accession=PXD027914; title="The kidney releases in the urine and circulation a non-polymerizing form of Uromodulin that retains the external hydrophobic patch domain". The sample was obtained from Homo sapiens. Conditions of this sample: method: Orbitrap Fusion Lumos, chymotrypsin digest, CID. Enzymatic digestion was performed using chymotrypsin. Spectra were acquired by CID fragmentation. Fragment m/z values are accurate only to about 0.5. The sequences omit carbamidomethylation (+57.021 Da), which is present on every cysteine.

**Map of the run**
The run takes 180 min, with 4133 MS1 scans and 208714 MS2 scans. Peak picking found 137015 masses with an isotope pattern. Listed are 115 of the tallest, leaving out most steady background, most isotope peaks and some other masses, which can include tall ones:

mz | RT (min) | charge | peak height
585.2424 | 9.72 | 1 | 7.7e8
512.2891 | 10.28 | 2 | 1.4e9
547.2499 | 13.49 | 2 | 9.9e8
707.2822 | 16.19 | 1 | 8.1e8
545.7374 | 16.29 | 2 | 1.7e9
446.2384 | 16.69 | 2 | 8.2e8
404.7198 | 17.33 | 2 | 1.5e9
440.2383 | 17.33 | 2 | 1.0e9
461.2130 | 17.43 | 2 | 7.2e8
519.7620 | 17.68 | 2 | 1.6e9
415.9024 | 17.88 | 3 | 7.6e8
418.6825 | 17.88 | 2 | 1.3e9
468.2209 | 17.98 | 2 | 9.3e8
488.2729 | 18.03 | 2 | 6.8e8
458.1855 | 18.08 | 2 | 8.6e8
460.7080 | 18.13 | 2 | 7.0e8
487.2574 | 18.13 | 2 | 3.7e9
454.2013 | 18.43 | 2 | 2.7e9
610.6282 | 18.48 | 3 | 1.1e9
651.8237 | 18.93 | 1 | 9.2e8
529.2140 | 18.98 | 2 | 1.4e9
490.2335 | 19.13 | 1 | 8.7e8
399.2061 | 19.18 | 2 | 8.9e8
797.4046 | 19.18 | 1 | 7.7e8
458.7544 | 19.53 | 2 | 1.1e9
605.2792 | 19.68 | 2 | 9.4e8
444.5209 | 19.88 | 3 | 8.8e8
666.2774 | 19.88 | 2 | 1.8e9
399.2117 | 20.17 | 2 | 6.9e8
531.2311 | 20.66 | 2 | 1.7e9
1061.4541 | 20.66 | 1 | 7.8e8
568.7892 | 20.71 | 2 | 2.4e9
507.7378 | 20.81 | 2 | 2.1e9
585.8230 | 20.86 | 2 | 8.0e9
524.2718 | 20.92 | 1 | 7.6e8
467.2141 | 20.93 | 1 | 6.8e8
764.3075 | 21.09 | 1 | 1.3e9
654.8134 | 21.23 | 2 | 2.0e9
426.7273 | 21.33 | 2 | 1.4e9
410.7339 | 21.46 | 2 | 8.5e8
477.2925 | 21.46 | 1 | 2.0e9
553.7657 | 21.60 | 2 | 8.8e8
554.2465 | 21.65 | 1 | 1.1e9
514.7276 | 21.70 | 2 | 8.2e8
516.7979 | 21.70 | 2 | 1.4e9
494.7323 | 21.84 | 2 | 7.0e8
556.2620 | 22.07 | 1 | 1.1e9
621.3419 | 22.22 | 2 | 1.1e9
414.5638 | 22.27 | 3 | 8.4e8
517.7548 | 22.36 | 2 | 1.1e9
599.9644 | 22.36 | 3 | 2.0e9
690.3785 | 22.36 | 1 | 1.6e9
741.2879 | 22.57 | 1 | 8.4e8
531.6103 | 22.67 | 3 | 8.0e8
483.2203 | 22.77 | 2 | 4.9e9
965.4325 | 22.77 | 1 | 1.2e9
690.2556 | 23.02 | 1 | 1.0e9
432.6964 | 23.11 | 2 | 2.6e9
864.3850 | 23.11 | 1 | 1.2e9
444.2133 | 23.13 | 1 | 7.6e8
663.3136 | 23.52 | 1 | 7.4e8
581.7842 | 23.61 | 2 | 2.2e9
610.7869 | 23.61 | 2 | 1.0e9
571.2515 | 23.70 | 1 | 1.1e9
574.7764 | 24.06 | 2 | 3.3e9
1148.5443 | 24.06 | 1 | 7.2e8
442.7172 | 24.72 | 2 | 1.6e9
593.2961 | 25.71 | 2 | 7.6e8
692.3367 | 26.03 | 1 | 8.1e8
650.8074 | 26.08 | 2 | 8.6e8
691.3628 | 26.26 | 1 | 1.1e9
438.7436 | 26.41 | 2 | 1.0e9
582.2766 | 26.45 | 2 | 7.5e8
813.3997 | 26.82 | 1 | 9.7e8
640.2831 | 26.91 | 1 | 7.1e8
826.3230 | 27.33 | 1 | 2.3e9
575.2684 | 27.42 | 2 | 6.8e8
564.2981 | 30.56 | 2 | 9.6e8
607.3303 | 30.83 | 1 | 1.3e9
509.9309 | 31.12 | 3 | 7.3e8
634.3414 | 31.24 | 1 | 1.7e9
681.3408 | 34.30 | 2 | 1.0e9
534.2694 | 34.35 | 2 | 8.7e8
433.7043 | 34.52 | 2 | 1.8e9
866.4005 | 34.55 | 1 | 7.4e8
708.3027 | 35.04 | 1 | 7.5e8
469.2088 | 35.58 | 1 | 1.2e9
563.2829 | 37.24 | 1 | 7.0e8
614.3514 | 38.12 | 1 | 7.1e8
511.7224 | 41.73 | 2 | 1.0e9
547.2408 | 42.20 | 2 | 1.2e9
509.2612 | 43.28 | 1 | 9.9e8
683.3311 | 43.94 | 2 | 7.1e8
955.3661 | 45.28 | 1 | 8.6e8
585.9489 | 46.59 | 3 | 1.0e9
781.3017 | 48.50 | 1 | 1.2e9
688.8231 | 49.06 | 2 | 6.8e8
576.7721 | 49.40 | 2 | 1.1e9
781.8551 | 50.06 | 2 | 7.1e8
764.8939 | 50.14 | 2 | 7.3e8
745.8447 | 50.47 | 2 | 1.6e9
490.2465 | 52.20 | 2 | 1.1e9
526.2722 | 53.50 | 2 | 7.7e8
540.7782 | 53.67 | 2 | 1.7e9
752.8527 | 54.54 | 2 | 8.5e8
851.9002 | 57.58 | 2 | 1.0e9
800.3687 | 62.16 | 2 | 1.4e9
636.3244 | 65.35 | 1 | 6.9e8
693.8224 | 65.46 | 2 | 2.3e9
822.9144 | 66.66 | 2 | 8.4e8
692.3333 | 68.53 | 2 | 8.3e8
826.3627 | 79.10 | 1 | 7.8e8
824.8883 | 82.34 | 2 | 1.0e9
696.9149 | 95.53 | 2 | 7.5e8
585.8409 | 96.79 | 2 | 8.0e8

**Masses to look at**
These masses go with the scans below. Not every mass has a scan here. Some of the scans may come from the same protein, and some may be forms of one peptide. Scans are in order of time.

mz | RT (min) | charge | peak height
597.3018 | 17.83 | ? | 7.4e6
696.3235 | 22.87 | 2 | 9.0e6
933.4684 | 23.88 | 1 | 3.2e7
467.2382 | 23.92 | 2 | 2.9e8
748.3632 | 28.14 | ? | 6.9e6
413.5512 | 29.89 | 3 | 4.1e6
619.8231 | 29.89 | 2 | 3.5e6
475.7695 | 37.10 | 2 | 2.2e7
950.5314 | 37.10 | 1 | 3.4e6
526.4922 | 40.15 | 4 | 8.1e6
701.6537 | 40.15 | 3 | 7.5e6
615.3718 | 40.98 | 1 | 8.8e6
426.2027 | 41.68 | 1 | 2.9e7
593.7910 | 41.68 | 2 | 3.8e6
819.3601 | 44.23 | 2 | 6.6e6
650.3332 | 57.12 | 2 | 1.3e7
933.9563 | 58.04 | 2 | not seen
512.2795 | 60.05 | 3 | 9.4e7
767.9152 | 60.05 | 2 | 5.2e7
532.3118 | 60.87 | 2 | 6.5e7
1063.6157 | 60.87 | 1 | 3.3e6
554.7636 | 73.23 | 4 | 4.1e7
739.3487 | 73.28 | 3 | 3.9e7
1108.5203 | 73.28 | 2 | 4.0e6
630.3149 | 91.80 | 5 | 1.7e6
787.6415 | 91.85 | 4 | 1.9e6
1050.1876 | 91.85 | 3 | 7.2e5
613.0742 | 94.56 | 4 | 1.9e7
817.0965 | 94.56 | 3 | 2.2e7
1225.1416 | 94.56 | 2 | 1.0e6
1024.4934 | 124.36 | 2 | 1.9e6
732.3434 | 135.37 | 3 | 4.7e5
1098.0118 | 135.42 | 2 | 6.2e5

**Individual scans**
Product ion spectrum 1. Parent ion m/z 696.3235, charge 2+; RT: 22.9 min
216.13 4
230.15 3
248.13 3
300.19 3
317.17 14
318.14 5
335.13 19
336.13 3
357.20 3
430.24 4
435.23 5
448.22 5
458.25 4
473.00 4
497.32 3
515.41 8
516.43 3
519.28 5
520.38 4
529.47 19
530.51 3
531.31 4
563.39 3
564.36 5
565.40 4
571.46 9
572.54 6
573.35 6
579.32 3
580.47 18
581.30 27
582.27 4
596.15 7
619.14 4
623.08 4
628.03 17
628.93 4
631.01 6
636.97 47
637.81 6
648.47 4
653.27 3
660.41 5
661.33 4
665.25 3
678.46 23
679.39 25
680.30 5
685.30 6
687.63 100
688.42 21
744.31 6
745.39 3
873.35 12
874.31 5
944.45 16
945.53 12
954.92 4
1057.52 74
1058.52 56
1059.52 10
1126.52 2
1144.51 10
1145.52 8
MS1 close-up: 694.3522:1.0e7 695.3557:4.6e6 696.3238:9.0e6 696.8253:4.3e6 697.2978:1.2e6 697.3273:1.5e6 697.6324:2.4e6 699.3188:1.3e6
Match: GQSRDAEEAISQT (0.99)
Source protein: Collagen alpha-1(VI) chain (COL6A1, P12109)
Peaks accounted for:
  248.13 y2
  335.13 y3
  448.22 y4
  519.28 y5
  744.31 b7
  873.35 b8
  944.45 b9
  1057.52 b10
  529.47 b10(2+)
  1144.51 b11
  636.97 b12(2+)
  230.15 y2-H2O
  317.17 y3-H2O
  430.24 y4-H2O
  1126.52 b11-H2O
  687.63 parent-H2O(2+)
  745.39 b7 isotope
  874.31 b8 isotope
  945.53 b9 isotope
  1058.52 b10 isotope
  1145.52 b11 isotope

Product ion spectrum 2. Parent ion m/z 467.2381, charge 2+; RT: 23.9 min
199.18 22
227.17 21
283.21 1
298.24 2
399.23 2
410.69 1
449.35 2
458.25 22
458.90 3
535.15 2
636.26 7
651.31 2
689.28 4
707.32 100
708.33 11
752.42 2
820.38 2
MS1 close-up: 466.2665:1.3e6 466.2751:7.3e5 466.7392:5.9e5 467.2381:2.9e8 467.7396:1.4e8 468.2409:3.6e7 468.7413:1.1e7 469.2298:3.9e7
Match: IIATDHTY (0.99)
Source protein: Collagen alpha-1(VI) chain (COL6A1, P12109)
Peaks accounted for:
  283.21 y2
  535.15 y4
  636.26 y5
  707.32 y6
  820.38 y7
  227.17 b2
  298.24 b3
  399.23 b4
  651.31 b6
  752.42 b7
  689.28 y6-H2O
  199.18 a2
  458.25 parent-H2O(2+)
  708.33 y6 isotope

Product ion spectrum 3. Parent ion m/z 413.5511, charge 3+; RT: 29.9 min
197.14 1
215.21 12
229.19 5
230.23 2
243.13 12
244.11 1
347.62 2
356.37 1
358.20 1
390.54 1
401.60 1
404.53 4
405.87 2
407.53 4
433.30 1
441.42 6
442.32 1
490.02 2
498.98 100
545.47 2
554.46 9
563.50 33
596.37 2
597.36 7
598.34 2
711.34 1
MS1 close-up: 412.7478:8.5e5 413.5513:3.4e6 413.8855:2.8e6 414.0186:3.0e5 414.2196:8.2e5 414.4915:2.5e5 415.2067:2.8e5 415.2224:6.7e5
Match: LEDAVNEAKHL (0.99)
Source protein: Collagen alpha-1(VI) chain (COL6A1, P12109)
Peaks accounted for:
  597.36 y5
  711.34 y6
  405.87 y7(2+)
  441.42 y8(2+)
  498.98 y9(2+)
  563.50 y10(2+)
  243.13 b2
  215.21 a2 or b4(2+)
  554.46 b10(2+) or y10-H2O(2+)
  598.34 y5 isotope

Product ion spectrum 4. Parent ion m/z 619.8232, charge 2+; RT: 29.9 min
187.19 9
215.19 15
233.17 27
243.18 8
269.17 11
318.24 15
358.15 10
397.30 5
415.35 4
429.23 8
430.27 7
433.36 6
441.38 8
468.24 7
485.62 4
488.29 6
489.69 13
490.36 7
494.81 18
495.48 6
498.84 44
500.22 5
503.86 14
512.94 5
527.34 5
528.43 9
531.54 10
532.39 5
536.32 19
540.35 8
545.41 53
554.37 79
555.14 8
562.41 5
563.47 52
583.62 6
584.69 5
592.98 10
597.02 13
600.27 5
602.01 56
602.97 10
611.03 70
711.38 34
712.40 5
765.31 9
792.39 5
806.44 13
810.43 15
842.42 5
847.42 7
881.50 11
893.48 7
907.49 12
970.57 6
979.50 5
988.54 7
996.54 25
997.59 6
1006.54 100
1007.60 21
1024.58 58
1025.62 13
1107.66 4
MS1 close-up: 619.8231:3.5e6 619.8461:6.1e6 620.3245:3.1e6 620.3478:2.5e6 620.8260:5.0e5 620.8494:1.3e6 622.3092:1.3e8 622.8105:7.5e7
Same neutral mass as scan 3, at another charge and at about the same time. The peaks in common include that scan's b2, y6, y8(2+), y9(2+) and y10(2+).
Match: LEDAVNEAKHL (0.99)
Source protein: Collagen alpha-1(VI) chain (COL6A1, P12109)
Peaks accounted for:
  269.17 y2
  397.30 y3
  468.24 y4
  711.38 y6
  810.43 y7
  881.50 y8
  441.38 y8(2+)
  996.54 y9
  498.84 y9(2+)
  563.47 y10(2+)
  243.18 b2
  358.15 b3
  429.23 b4
  842.42 b8
  970.57 b9
  792.39 y7-H2O
  979.50 y9-NH3
  215.19 a2
  500.22 a5
  554.37 b10(2+) or y10-H2O(2+)
  611.03 parent-H2O(2+)
  712.40 y6 isotope
  997.59 y9 isotope

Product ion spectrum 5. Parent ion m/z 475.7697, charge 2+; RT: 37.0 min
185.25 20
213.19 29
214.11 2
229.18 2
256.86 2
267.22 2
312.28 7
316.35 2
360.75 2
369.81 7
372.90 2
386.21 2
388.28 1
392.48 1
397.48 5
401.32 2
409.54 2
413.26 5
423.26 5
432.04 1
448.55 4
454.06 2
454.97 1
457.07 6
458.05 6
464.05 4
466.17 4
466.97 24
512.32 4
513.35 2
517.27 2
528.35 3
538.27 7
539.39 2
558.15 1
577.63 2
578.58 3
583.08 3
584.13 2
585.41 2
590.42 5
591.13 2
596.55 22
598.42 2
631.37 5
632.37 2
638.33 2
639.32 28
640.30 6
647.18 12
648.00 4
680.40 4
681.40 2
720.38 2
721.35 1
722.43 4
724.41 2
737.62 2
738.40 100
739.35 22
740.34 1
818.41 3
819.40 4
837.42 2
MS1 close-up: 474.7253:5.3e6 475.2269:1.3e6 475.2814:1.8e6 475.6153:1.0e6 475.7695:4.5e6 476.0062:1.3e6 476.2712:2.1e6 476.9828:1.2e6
Match: IVVTDGHPL (0.99)
Source protein: Collagen alpha-1(VI) chain (COL6A1, P12109)
Peaks accounted for:
  423.26 y4
  538.27 y5
  639.32 y6
  738.40 y7
  369.81 y7(2+)
  837.42 y8
  213.19 b2
  312.28 b3
  413.26 b4
  528.35 b5
  585.41 b6
  722.43 b7
  185.25 a2
  466.97 parent-H2O(2+)
  539.39 y5 isotope
  640.30 y6 isotope
  739.35 y7 isotope

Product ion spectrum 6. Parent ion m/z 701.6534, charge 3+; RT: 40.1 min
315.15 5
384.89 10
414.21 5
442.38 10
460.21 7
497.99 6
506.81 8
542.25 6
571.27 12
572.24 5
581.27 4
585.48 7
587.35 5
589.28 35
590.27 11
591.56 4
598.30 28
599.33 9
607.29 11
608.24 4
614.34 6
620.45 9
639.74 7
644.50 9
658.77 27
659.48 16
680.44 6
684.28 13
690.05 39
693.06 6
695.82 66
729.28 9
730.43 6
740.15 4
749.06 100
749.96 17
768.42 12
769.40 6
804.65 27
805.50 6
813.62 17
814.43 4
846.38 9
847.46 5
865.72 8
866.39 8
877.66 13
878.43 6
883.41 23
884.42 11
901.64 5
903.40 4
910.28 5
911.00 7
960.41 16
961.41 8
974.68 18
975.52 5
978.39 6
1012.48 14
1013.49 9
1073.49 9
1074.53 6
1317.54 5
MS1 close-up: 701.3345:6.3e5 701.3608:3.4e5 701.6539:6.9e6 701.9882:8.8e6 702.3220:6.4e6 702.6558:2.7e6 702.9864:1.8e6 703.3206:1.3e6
Match: EGYKEPCGGLEDAVNEAKH (0.99)
Source protein: Collagen alpha-1(VI) chain (COL6A1, P12109)
Peaks accounted for:
  598.30 y5
  768.42 y7
  384.89 y7(2+)
  883.41 y8
  442.38 y8(2+)
  1012.48 y9
  506.81 y9(2+)
  620.45 y12(2+)
  749.06 y14(2+)
  813.62 y15(2+)
  877.66 y16(2+)
  658.77 y18(3+)
  607.29 b5
  978.39 b9
  974.68 b18(2+)
  581.27 y5-NH3
  680.44 y6-NH3
  460.21 b4-H2O
  589.28 b5-H2O
  846.38 b7-H2O
  903.40 b8-H2O
  960.41 b9-H2O
  1073.49 b10-H2O
  1317.54 b12-H2O
  659.48 b12-H2O(2+)
  695.82 parent-H2O(3+)
  599.33 y5 isotope
  608.24 b5 isotope
  769.40 y7 isotope
  847.46 b7-H2O isotope
  884.42 y8 isotope
  961.41 b9-H2O isotope
  1013.49 y9 isotope
  1074.53 b10-H2O isotope

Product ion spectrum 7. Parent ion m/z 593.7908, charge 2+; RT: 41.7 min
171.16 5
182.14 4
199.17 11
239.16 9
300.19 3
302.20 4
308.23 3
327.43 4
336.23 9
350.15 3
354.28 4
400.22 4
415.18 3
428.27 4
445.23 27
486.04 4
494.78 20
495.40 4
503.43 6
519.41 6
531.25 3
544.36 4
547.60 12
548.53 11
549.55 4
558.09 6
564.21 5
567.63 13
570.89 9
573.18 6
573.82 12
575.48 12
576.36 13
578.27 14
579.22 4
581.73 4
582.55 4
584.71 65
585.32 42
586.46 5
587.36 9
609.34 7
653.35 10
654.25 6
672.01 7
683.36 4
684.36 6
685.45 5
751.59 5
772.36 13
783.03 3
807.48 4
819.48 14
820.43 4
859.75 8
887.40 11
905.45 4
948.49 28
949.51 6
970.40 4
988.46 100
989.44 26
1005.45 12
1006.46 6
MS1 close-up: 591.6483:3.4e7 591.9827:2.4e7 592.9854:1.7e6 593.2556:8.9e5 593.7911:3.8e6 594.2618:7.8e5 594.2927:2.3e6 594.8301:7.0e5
Match: VVTDGHPLEGY (0.99)
Source protein: Collagen alpha-1(VI) chain (COL6A1, P12109)
Peaks accounted for:
  182.14 y1
  239.16 y2
  578.27 y5
  772.36 y7
  887.40 y8
  988.46 y9
  494.78 y9(2+)
  544.36 y10(2+)
  199.17 b2
  300.19 b3
  415.18 b4
  609.34 b6
  819.48 b8
  948.49 b9
  1005.45 b10
  350.15 y3-H2O
  970.40 y9-H2O
  171.16 a2
  584.71 parent-H2O(2+)
  579.22 y5 isotope
  820.43 b8 isotope
  949.51 b9 isotope
  989.44 y9 isotope
  1006.46 b10 isotope

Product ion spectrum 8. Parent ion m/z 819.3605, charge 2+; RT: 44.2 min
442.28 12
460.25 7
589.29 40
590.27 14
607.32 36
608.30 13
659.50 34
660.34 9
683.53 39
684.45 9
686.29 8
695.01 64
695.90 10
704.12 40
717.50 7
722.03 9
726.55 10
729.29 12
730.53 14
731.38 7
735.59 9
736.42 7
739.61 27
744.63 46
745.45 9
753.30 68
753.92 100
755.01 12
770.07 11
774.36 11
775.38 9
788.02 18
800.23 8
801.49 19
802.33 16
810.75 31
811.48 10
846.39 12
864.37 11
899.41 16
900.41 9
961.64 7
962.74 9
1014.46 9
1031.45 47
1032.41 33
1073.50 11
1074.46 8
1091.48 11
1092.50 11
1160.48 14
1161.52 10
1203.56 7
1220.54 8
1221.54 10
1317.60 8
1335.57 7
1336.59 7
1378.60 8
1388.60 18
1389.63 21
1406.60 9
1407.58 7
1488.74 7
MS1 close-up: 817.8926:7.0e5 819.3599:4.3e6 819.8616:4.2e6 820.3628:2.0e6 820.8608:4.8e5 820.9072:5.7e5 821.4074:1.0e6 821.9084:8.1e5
Match: EGYKEPCGGLEDAVN (0.99)
Source protein: Collagen alpha-1(VI) chain (COL6A1, P12109)
Peaks accounted for:
  774.36 y8
  1031.45 y10
  1160.48 y11
  726.55 y13(2+)
  607.32 b5
  864.37 b7
  1091.48 b10
  1220.54 b11
  1335.57 b12
  1406.60 b13
  753.30 b14(2+)
  1014.46 y10-NH3
  460.25 b4-H2O
  589.29 b5-H2O
  686.29 b6-H2O
  846.39 b7-H2O
  1073.50 b10-H2O
  1203.56 b11-NH3
  1317.60 b12-H2O
  1388.60 b13-H2O
  1389.63 b13-NH3
  1488.74 b14-NH3
  1378.60 a13
  704.12 b6 or b13(2+)
  810.75 parent-H2O(2+)
  608.30 b5 isotope
  1032.41 y10 isotope
  1161.52 y11 isotope
  1336.59 b12 isotope
  1407.58 b13 isotope

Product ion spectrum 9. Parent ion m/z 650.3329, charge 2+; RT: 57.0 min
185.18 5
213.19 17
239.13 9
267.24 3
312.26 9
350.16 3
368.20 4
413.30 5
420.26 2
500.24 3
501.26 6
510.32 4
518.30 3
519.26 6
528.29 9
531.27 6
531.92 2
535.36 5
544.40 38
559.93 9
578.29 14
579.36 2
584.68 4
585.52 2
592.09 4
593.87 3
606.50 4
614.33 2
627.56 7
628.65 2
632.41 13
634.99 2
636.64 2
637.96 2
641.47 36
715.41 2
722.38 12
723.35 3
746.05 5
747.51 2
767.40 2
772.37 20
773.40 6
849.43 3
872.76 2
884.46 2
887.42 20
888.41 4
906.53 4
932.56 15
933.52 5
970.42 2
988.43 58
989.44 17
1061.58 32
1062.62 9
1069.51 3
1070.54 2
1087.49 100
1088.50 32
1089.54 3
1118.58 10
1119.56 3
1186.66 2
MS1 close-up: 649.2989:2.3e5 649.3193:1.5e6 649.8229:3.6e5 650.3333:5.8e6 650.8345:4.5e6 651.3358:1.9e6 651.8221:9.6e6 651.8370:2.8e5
Relative to scan 7, the neutral mass is about 113.08 Da heavier. Shared peaks include scan 7's y2, y5, y7, y8, y9 and y10(2+). Moved by the same mass: scan 7's b2 to 312.26 (b3 here), b3 to 413.30 (b4 here), b4 to 528.29 (b5 here), b6 to 722.38 (b7 here), b8 to 932.56 (b9 here).
Match: IVVTDGHPLEGY (0.99)
Source protein: Collagen alpha-1(VI) chain (COL6A1, P12109)
Peaks accounted for:
  239.13 y2
  368.20 y3
  578.29 y5
  715.41 y6
  772.37 y7
  887.42 y8
  988.43 y9
  1087.49 y10
  544.40 y10(2+)
  1186.66 y11
  593.87 y11(2+)
  213.19 b2
  312.26 b3
  413.30 b4
  528.29 b5
  722.38 b7
  932.56 b9
  1061.58 b10
  1118.58 b11
  559.93 b11(2+)
  350.16 y3-H2O
  970.42 y9-H2O
  1069.51 y10-H2O
  510.32 b5-H2O
  185.18 a2
  500.24 a5
  641.47 parent-H2O(2+)
  579.36 y5 isotope
  723.35 b7 isotope
  773.40 y7 isotope
  888.41 y8 isotope
  933.52 b9 isotope
  989.44 y9 isotope
  1062.62 b10 isotope
  1070.54 y10-H2O isotope
  1088.50 y10 isotope
  1119.56 b11 isotope

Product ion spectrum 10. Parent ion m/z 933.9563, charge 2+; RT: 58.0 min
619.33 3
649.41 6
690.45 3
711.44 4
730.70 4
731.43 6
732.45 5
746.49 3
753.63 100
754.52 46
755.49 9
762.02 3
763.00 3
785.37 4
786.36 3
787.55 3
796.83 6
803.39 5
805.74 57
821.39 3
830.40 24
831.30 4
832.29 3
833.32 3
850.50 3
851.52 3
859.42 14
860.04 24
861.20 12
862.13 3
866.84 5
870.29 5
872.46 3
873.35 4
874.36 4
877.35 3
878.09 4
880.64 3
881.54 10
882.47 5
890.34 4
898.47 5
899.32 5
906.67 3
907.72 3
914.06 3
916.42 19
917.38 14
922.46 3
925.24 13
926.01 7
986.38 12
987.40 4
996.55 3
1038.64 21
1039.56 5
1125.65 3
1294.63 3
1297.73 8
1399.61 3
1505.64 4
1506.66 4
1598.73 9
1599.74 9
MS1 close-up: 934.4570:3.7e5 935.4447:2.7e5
Compared with scan 4, the neutral mass is about 628.27 Da heavier. Recurring here: that scan's y6, y8 and y9. Shifted by that mass: scan 4's b3 to 986.38 (b9 here), b9 to 1598.73 (b15 here).
Match: KEPCGGLEDAVNEAKHL (0.99)
Source protein: Collagen alpha-1(VI) chain (COL6A1, P12109)
Peaks accounted for:
  711.44 y6
  881.54 y8
  996.55 y9
  1125.65 y10
  805.74 y15(2+)
  986.38 b9
  1399.61 b13
  1598.73 b15
  859.42 b16-H2O(2+)
  925.24 parent-H2O(2+)
  882.47 y8 isotope
  987.40 b9 isotope
  1599.74 b15 isotope

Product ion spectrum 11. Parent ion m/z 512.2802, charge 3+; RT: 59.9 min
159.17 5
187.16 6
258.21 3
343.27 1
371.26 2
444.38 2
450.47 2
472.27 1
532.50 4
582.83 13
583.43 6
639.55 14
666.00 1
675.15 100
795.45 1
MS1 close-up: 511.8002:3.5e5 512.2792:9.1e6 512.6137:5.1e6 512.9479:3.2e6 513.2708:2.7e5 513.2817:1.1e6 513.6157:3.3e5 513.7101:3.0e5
Match: SVAITPDHLEPRLS (0.90)
Source protein: Collagen alpha-1(VI) chain (COL6A1, P12109)
Peaks accounted for:
  582.83 y10(2+)
  639.55 y11(2+)
  675.15 y12(2+)
  450.47 y12(3+)
  187.16 b2
  258.21 b3
  371.26 b4
  159.17 a2

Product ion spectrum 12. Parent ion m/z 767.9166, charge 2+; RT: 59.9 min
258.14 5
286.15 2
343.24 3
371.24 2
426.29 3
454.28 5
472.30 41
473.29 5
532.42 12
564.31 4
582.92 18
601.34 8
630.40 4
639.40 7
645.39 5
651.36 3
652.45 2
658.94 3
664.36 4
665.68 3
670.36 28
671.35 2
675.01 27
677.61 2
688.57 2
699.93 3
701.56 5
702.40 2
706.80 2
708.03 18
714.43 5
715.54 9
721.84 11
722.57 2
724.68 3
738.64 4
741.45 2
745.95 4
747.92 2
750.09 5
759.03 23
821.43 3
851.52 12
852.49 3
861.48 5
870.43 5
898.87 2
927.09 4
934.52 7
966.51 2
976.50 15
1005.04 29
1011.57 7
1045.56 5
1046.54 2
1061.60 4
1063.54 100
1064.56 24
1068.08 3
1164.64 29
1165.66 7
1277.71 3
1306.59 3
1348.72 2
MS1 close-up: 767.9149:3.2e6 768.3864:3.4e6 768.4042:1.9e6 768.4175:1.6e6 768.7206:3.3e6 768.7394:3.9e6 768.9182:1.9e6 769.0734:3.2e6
The same neutral mass as scan 11, in a different charge state and at about the same time. Shared peaks include that scan's b3, b4, y10(2+), y11(2+) and y12(2+).
Match: SVAITPDHLEPRLS (0.99)
Source protein: Collagen alpha-1(VI) chain (COL6A1, P12109)
Peaks accounted for:
  601.34 y5
  714.43 y6
  851.52 y7
  426.29 y7(2+)
  966.51 y8
  1063.54 y9
  1164.64 y10
  582.92 y10(2+)
  1277.71 y11
  639.40 y11(2+)
  1348.72 y12
  675.01 y12(2+)
  258.14 b3
  371.24 b4
  821.43 b8
  934.52 b9
  343.24 a4
  472.30 y4 or b5
  532.42 y9(2+) or b10(2+)
  715.54 b13(2+) or y13-H2O(2+)
  759.03 parent-H2O(2+)
  852.49 y7 isotope
  1064.56 y9 isotope
  1165.66 y10 isotope

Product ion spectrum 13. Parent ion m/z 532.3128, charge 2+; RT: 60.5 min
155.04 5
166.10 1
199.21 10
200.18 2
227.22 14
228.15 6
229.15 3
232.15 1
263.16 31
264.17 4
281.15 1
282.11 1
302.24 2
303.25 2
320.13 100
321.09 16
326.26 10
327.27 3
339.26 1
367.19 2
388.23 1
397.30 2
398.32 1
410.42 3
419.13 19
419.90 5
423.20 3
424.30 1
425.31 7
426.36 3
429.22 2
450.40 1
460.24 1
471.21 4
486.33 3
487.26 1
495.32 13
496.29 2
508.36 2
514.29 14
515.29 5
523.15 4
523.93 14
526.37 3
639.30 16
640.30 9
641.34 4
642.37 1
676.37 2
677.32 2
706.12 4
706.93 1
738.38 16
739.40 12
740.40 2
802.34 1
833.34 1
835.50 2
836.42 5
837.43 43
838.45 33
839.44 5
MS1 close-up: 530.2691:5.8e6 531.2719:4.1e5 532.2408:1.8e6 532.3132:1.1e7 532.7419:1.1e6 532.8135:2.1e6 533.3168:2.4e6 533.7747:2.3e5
Relative to scan 5, the neutral mass is about 113.09 Da heavier. The peaks in common include scan 5's y4, y6, y7 and y8. Shifted by that mass: that scan's b2 to 326.26 (b3 here), b3 to 425.31 (b4 here), b4 to 526.37 (b5 here), b5 to 641.34 (b6 here), b7 to 835.50 (b8 here).
Match: LIVVTDGHPL (0.99)
Source protein: Collagen alpha-1(VI) chain (COL6A1, P12109)
Peaks accounted for:
  229.15 y2
  423.20 y4
  639.30 y6
  320.13 y6(2+)
  738.38 y7
  837.43 y8
  419.13 y8(2+)
  227.22 b2
  326.26 b3
  425.31 b4
  526.37 b5
  641.34 b6
  835.50 b8
  199.21 a2
  397.30 a4
  426.36 b4 isotope
  642.37 b6 isotope

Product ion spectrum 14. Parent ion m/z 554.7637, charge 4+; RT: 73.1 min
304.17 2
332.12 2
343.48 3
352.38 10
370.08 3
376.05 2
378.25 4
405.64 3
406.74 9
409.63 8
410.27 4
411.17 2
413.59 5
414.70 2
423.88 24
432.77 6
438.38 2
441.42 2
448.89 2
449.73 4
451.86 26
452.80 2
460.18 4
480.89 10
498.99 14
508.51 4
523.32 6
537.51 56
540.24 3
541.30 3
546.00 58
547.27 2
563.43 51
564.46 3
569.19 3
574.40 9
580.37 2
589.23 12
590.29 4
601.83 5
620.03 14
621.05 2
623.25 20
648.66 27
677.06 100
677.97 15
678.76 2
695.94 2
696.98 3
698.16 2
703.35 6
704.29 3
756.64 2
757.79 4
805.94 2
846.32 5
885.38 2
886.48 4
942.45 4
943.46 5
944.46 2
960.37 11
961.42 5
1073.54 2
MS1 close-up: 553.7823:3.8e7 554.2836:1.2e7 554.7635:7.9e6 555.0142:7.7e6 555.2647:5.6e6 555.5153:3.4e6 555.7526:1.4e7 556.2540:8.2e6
Match: EGYKEPCGGLEDAVNEAKHL (0.99)
Source protein: Collagen alpha-1(VI) chain (COL6A1, P12109)
Peaks accounted for:
  563.43 y10(2+)
  620.03 y11(2+)
  648.66 y12(2+)
  677.06 y13(2+)
  451.86 y13(3+)
  623.25 y17(3+)
  546.00 b10(2+)
  574.40 y16-H2O(3+)
  332.12 b3-H2O
  460.18 b4-H2O
  589.23 b5-H2O
  846.32 b7-H2O
  423.88 b7-H2O(2+)
  960.37 b9-H2O
  480.89 b9-H2O(2+)
  498.99 y9(2+) or y14-H2O(3+)
  537.51 y15(3+) or b10-H2O(2+)

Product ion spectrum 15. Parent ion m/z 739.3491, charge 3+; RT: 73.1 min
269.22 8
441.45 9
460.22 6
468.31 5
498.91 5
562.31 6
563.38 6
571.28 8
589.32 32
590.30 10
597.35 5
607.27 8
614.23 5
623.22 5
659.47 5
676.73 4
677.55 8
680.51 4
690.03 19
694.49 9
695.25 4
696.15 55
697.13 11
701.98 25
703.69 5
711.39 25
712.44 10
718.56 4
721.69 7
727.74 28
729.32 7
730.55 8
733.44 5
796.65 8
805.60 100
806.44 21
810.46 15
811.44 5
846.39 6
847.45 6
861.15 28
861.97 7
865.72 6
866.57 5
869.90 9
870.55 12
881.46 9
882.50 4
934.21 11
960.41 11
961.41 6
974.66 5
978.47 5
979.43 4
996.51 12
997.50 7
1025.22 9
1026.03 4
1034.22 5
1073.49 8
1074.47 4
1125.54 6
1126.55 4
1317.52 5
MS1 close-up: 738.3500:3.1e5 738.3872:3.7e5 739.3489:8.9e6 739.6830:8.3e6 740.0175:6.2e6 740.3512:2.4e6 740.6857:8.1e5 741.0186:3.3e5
Against scan 6, the neutral mass is about 113.09 Da heavier. The peaks in common include scan 6's b5 and b18(2+). Moved by the same mass, divided by the ion's charge: scan 6's y5 to 711.39 (y6 here), y7 to 881.46 (y8 here), y7(2+) to 441.45 (y8(2+) here), y8 to 996.51 (y9 here), y9 to 1125.54 (y10 here).
Match: EGYKEPCGGLEDAVNEAKHL (0.99)
Source protein: Collagen alpha-1(VI) chain (COL6A1, P12109)
Peaks accounted for:
  269.22 y2
  468.31 y4
  597.35 y5
  711.39 y6
  810.46 y7
  881.46 y8
  441.45 y8(2+)
  996.51 y9
  1125.54 y10
  563.38 y10(2+)
  805.60 y15(2+)
  869.90 y16(2+)
  934.21 y17(2+)
  607.27 b5
  974.66 b18(2+)
  861.15 y16-H2O(2+)
  460.22 b4-H2O
  589.32 b5-H2O
  846.39 b7-H2O
  960.41 b9-H2O
  1073.49 b10-H2O
  1317.52 b12-H2O
  590.30 b5-H2O isotope
  712.44 y6 isotope
  811.44 y7 isotope
  882.50 y8 isotope
  997.50 y9 isotope
  1126.55 y10 isotope

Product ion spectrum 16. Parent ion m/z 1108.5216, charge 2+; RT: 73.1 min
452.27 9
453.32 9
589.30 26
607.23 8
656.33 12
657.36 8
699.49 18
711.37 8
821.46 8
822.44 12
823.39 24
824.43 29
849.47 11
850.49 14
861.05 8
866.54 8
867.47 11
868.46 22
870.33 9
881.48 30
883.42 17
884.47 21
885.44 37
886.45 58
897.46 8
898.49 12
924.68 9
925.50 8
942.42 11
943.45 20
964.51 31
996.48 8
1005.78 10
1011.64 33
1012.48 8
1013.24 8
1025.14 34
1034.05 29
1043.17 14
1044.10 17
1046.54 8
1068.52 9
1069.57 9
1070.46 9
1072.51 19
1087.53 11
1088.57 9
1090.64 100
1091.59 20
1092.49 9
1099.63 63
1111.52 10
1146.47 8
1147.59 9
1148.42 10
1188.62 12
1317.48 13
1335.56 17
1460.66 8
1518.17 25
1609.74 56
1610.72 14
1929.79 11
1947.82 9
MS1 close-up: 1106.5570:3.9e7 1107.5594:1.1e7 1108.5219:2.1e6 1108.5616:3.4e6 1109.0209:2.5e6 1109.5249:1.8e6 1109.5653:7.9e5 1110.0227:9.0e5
The same neutral mass as scan 15, in a different charge state and at about the same time. Recurring here: that scan's b5, y6, y8 and y9.
Match: EGYKEPCGGLEDAVNEAKHL (0.90)
Source protein: Collagen alpha-1(VI) chain (COL6A1, P12109)
Peaks accounted for:
  711.37 y6
  881.48 y8
  996.48 y9
  1609.74 y15
  1044.10 y19(2+)
  607.23 b5
  1335.56 b12
  1947.82 b18
  1043.17 b19(2+)
  861.05 y16-H2O(2+)
  589.30 b5-H2O
  1317.48 b12-H2O
  1929.79 b18-H2O
  1099.63 parent-H2O(2+)
  1610.72 y15 isotope

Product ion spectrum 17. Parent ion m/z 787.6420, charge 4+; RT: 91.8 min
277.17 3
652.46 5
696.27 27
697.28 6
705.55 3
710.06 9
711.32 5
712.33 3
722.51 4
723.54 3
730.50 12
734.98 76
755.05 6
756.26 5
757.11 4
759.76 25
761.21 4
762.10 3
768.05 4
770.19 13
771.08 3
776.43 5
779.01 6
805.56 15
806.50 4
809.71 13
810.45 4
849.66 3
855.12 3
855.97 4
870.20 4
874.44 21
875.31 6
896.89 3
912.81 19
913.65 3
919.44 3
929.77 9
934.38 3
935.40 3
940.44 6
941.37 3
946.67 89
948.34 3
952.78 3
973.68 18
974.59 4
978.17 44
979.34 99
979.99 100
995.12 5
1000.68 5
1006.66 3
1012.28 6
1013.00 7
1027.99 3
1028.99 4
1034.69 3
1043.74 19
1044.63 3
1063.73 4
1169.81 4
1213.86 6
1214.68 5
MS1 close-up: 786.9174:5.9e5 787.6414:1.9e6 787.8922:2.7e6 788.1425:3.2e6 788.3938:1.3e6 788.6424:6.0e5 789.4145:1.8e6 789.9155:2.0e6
Relative to scan 15, the neutral mass is about 931.51 Da heavier. The peaks in common include that scan's y6, y7 and y15(2+).
Match: IVVTDGHPLEGYKEPCGGLEDAVNEAKHL (0.99)
Source protein: Collagen alpha-1(VI) chain (COL6A1, P12109)
Peaks accounted for:
  711.32 y6
  810.45 y7
  805.56 y15(2+)
  874.44 y24(3+)
  912.81 y25(3+)
  979.34 y27(3+)
  722.51 b7
  770.19 b14(2+)
  696.27 y19(3+) or b13-H2O(2+)
  809.71 y22(3+) or b15-H2O(2+)
  1043.74 b10-H2O or y19(2+)

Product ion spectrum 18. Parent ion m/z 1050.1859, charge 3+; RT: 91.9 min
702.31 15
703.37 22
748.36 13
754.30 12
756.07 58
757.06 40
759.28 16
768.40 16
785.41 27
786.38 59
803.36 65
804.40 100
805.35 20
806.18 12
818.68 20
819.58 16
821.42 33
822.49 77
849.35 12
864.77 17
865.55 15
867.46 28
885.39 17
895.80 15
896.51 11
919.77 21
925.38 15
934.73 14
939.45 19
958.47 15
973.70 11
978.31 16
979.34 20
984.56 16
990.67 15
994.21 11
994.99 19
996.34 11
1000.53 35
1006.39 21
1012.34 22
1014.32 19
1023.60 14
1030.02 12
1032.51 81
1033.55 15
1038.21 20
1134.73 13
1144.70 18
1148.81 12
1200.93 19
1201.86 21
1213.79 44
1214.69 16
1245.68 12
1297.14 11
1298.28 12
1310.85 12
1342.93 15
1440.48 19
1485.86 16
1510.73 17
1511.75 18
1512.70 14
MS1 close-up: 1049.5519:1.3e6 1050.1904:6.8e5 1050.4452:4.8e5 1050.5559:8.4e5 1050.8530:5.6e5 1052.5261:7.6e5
Match: IVVTDGHPLEGYKEPCGGLEDAVNEAKHL via the M+1 peak (0.85)
Source protein: Collagen alpha-1(VI) chain (COL6A1, P12109)
Peaks accounted for:
  996.34 y9
  1213.79 y22(2+)
  1310.85 y24(2+)
  818.68 b15(2+)
  1440.48 b27(2+)
  1012.34 b19(2+) or y28(3+)

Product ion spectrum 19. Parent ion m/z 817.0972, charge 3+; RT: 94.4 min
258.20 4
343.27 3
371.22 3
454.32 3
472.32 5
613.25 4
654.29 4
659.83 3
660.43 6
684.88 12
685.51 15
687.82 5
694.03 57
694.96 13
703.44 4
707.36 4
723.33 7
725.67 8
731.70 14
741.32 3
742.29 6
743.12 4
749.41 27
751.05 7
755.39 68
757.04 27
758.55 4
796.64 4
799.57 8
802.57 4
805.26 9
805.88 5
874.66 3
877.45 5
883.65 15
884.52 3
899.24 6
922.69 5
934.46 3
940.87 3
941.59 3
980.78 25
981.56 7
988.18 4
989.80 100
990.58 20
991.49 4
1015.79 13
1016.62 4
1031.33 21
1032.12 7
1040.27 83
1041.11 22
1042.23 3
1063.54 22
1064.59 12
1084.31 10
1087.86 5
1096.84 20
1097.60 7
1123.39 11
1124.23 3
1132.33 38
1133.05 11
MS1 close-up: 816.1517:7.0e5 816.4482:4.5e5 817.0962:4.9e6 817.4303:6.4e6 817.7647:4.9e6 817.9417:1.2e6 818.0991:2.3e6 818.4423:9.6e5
Against scan 11, this peptide measures about 914.45 Da heavier. Shared peaks include that scan's b3 and b4. Shifted by that mass, divided by the ion's charge: scan 11's y10(2+) to 1040.27 (y18(2+) here), y11(2+) to 1096.84 (y19(2+) here), y12(2+) to 1132.33 (y20(2+) here), y12(3+) to 755.39 (y20(3+) here).
Match: SVAITPDHLEPRLSIIATDHTY (0.99)
Source protein: Collagen alpha-1(VI) chain (COL6A1, P12109)
Peaks accounted for:
  707.36 y6
  694.03 y12(2+)
  758.55 y13(2+)
  883.65 y15(2+)
  989.80 y17(2+)
  1040.27 y18(2+)
  1096.84 y19(2+)
  731.70 y19(3+)
  1132.33 y20(2+)
  755.39 y20(3+)
  258.20 b3
  371.22 b4
  472.32 b5
  934.46 b9
  1063.54 b10
  1015.79 b19(2+)
  1084.31 b20(2+)
  757.04 b21(3+)
  684.88 y12-H2O(2+)
  980.78 y17-H2O(2+)
  454.32 b5-H2O
  1064.59 b10 isotope

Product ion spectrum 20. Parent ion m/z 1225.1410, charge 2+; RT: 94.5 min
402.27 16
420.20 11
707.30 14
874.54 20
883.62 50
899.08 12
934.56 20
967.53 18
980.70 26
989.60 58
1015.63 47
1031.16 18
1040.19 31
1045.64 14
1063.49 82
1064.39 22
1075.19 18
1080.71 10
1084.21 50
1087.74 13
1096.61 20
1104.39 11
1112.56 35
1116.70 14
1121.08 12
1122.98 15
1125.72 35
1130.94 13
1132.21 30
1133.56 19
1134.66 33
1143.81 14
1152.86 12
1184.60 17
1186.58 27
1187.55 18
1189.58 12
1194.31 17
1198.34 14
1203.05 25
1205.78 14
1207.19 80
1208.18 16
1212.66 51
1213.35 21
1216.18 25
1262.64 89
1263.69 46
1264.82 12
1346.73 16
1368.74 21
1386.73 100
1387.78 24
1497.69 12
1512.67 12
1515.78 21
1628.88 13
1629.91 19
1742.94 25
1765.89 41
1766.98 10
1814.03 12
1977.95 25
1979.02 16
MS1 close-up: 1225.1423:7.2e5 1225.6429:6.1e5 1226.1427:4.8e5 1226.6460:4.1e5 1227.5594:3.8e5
The same neutral mass as scan 19, in a different charge state and at about the same time. Shared peaks include that scan's b19(2+), b20(2+), y6, y15(2+), y17(2+), y18(2+), y19(2+) and y20(2+).
Match: SVAITPDHLEPRLSIIATDHTY (0.99)
Source protein: Collagen alpha-1(VI) chain (COL6A1, P12109)
Peaks accounted for:
  420.20 y3
  707.30 y6
  1133.56 y10
  1386.73 y12
  1515.78 y13
  1628.88 y14
  1765.89 y15
  883.62 y15(2+)
  1977.95 y17
  989.60 y17(2+)
  1040.19 y18(2+)
  1096.61 y19(2+)
  1132.21 y20(2+)
  934.56 b9
  1063.49 b10
  1629.91 b15
  1742.94 b16
  1814.03 b17
  1015.63 b19(2+)
  1084.21 b20(2+)
  1134.66 b21(2+)
  1368.74 y12-H2O
  1497.69 y13-H2O
  874.54 y15-H2O(2+)
  1031.16 y18-H2O(2+)
  1045.64 b10-H2O
  1216.18 parent-H2O(2+)
  1064.39 b10 isotope
  1387.78 y12 isotope
  1766.98 y15 isotope
  1979.02 y17 isotope

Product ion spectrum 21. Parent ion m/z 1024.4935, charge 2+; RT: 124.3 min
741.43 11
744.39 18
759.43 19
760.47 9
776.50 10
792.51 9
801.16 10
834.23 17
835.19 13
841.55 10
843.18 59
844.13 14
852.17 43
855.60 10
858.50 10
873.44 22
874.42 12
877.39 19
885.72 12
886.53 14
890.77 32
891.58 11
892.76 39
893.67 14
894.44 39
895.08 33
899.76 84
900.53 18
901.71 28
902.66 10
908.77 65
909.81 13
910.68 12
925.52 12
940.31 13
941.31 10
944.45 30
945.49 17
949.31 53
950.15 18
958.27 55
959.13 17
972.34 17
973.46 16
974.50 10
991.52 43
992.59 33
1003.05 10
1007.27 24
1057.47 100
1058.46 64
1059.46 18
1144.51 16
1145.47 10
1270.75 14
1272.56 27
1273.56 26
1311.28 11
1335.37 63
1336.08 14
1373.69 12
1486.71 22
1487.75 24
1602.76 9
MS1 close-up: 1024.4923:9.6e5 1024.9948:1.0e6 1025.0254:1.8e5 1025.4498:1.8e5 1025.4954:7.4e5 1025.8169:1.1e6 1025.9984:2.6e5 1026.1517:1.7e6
Relative to scan 1, the neutral mass is about 656.34 Da heavier. Shared peaks include scan 1's b7, b8, b9, b10 and b11. Moved by the same mass: that scan's y3 to 991.52 (y9 here).
Match: GQSRDAEEAISQTIDTIVD (0.99)
Source protein: Collagen alpha-1(VI) chain (COL6A1, P12109)
Peaks accounted for:
  776.50 y7
  991.52 y9
  744.39 b7
  873.44 b8
  944.45 b9
  1057.47 b10
  1144.51 b11
  1272.56 b12
  1373.69 b13
  1486.71 b14
  852.17 b16(2+)
  958.27 b18(2+)
  1487.75 y14-NH3
  1602.76 y15-NH3
  874.42 b8 isotope
  945.49 b9 isotope
  992.59 y9 isotope
  1058.46 b10 isotope
  1145.47 b11 isotope
  1273.56 b12 isotope

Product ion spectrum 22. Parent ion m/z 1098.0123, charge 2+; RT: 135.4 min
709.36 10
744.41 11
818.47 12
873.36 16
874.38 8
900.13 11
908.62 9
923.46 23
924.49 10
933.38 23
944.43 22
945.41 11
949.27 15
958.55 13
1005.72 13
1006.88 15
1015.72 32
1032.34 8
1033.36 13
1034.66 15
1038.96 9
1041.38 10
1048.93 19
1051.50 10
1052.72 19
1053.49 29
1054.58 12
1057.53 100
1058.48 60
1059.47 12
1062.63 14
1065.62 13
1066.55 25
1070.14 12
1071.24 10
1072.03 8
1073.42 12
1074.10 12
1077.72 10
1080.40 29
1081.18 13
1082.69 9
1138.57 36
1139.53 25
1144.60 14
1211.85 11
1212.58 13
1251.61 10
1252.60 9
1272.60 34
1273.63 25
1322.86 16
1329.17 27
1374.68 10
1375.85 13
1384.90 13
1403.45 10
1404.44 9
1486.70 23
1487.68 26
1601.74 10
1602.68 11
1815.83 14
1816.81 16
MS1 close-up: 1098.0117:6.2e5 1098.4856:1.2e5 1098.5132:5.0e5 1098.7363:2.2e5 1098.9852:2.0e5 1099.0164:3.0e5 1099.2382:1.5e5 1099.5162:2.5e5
Relative to scan 21, this peptide measures about 147.04 Da heavier. Recurring here: that scan's b7, b8, b9, b10, b11, b12 and b14. Shifted by that mass: that scan's y7 to 923.46 (y8 here), y9 to 1138.57 (y10 here).
Match: GQSRDAEEAISQTIDTIVDM[Oxidation] (0.99)
Source protein: Collagen alpha-1(VI) chain (COL6A1, P12109)
Peaks accounted for:
  709.36 y6
  923.46 y8
  1051.50 y9
  1138.57 y10
  1251.61 y11
  1005.72 y18(2+)
  744.41 b7
  873.36 b8
  944.43 b9
  1057.53 b10
  1144.60 b11
  1272.60 b12
  1486.70 b14
  1601.74 b15
  1815.83 b17
  908.62 b17(2+)
  1015.72 b19(2+)
  874.38 b8 isotope
  924.49 y8 isotope
  945.41 b9 isotope
  1058.48 b10 isotope
  1139.53 y10 isotope
  1252.60 y11 isotope
  1273.63 b12 isotope
  1487.68 b14 isotope
  1602.68 b15 isotope
  1816.81 b17 isotope

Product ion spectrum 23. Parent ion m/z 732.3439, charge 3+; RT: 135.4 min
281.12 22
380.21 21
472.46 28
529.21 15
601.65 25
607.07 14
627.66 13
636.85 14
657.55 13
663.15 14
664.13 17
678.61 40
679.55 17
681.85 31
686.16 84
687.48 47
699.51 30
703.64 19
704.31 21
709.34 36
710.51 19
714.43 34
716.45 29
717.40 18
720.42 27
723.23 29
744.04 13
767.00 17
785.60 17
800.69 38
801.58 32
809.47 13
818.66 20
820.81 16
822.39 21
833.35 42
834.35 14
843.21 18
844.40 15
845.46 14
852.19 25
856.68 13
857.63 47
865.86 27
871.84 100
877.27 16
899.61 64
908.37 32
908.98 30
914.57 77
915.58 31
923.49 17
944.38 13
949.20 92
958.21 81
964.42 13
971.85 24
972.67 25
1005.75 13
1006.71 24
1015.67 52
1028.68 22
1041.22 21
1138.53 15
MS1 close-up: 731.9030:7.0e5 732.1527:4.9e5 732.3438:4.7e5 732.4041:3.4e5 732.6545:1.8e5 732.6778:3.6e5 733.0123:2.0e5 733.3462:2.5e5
Same neutral mass as scan 22, at another charge and at about the same time. The peaks in common include scan 22's b9, b17(2+), b19(2+), y6, y8, y10 and y18(2+).
Match: GQSRDAEEAISQTIDTIVDM[Oxidation] (0.99)
Source protein: Collagen alpha-1(VI) chain (COL6A1, P12109)
Peaks accounted for:
  281.12 y2
  380.21 y3
  709.34 y6
  822.39 y7
  923.49 y8
  1138.53 y10
  1005.75 y18(2+)
  944.38 b9
  529.21 b10(2+)
  636.85 b12(2+)
  687.48 b13(2+)
  744.04 b14(2+)
  852.19 b16(2+)
  908.37 b17(2+)
  958.21 b18(2+)
  1015.67 b19(2+)
  899.61 b17-H2O(2+)
  949.20 b18-H2O(2+)
  1006.71 b19-H2O(2+)
  710.51 y6 isotope

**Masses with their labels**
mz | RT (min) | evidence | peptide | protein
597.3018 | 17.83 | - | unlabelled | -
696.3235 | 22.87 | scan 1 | GQSRDAEEAISQT | COL6A1
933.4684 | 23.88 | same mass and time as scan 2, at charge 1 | IIATDHTY | COL6A1
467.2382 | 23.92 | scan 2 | IIATDHTY | COL6A1
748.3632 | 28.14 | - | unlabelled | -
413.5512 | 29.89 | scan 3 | LEDAVNEAKHL | COL6A1
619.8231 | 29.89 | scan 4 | LEDAVNEAKHL | COL6A1
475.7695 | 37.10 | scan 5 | IVVTDGHPL | COL6A1
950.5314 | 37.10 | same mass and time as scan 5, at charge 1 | IVVTDGHPL | COL6A1
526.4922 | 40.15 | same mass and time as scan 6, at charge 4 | EGYKEPCGGLEDAVNEAKH | COL6A1
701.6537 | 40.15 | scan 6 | EGYKEPCGGLEDAVNEAKH | COL6A1
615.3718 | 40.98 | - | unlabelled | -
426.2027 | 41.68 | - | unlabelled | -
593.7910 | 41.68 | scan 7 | VVTDGHPLEGY | COL6A1
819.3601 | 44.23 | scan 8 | EGYKEPCGGLEDAVN | COL6A1
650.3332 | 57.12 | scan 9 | IVVTDGHPLEGY | COL6A1
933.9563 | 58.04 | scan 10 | KEPCGGLEDAVNEAKHL | COL6A1
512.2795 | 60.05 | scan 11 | SVAITPDHLEPRLS | COL6A1
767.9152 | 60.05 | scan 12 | SVAITPDHLEPRLS | COL6A1
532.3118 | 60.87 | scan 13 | LIVVTDGHPL | COL6A1
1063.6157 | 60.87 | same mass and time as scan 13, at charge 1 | LIVVTDGHPL | COL6A1
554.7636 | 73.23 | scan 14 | EGYKEPCGGLEDAVNEAKHL | COL6A1
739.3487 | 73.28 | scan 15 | EGYKEPCGGLEDAVNEAKHL | COL6A1
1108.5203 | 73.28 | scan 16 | EGYKEPCGGLEDAVNEAKHL | COL6A1
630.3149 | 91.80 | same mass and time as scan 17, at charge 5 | IVVTDGHPLEGYKEPCGGLEDAVNEAKHL | COL6A1
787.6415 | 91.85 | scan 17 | IVVTDGHPLEGYKEPCGGLEDAVNEAKHL | COL6A1
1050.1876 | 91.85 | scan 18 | IVVTDGHPLEGYKEPCGGLEDAVNEAKHL via the M+1 peak | COL6A1
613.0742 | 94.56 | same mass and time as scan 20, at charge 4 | SVAITPDHLEPRLSIIATDHTY | COL6A1
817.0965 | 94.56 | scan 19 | SVAITPDHLEPRLSIIATDHTY | COL6A1
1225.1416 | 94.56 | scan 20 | SVAITPDHLEPRLSIIATDHTY | COL6A1
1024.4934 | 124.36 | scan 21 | GQSRDAEEAISQTIDTIVD | COL6A1
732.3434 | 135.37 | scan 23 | GQSRDAEEAISQTIDTIVDM[Oxidation] | COL6A1
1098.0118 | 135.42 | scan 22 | GQSRDAEEAISQTIDTIVDM[Oxidation] | COL6A1

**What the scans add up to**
- Scans 1, 2, 3, 4, 5, 6, 7, 8, 9, 10, 11, 12, 13, 14, 15, 16, 17, 18, 19, 20, 21, 22 and 23: 16 peptides of Collagen alpha-1(VI) chain (COL6A1, P12109). These scans cover residues 153-182, 188-209 and 219-238 of its 1028 residues.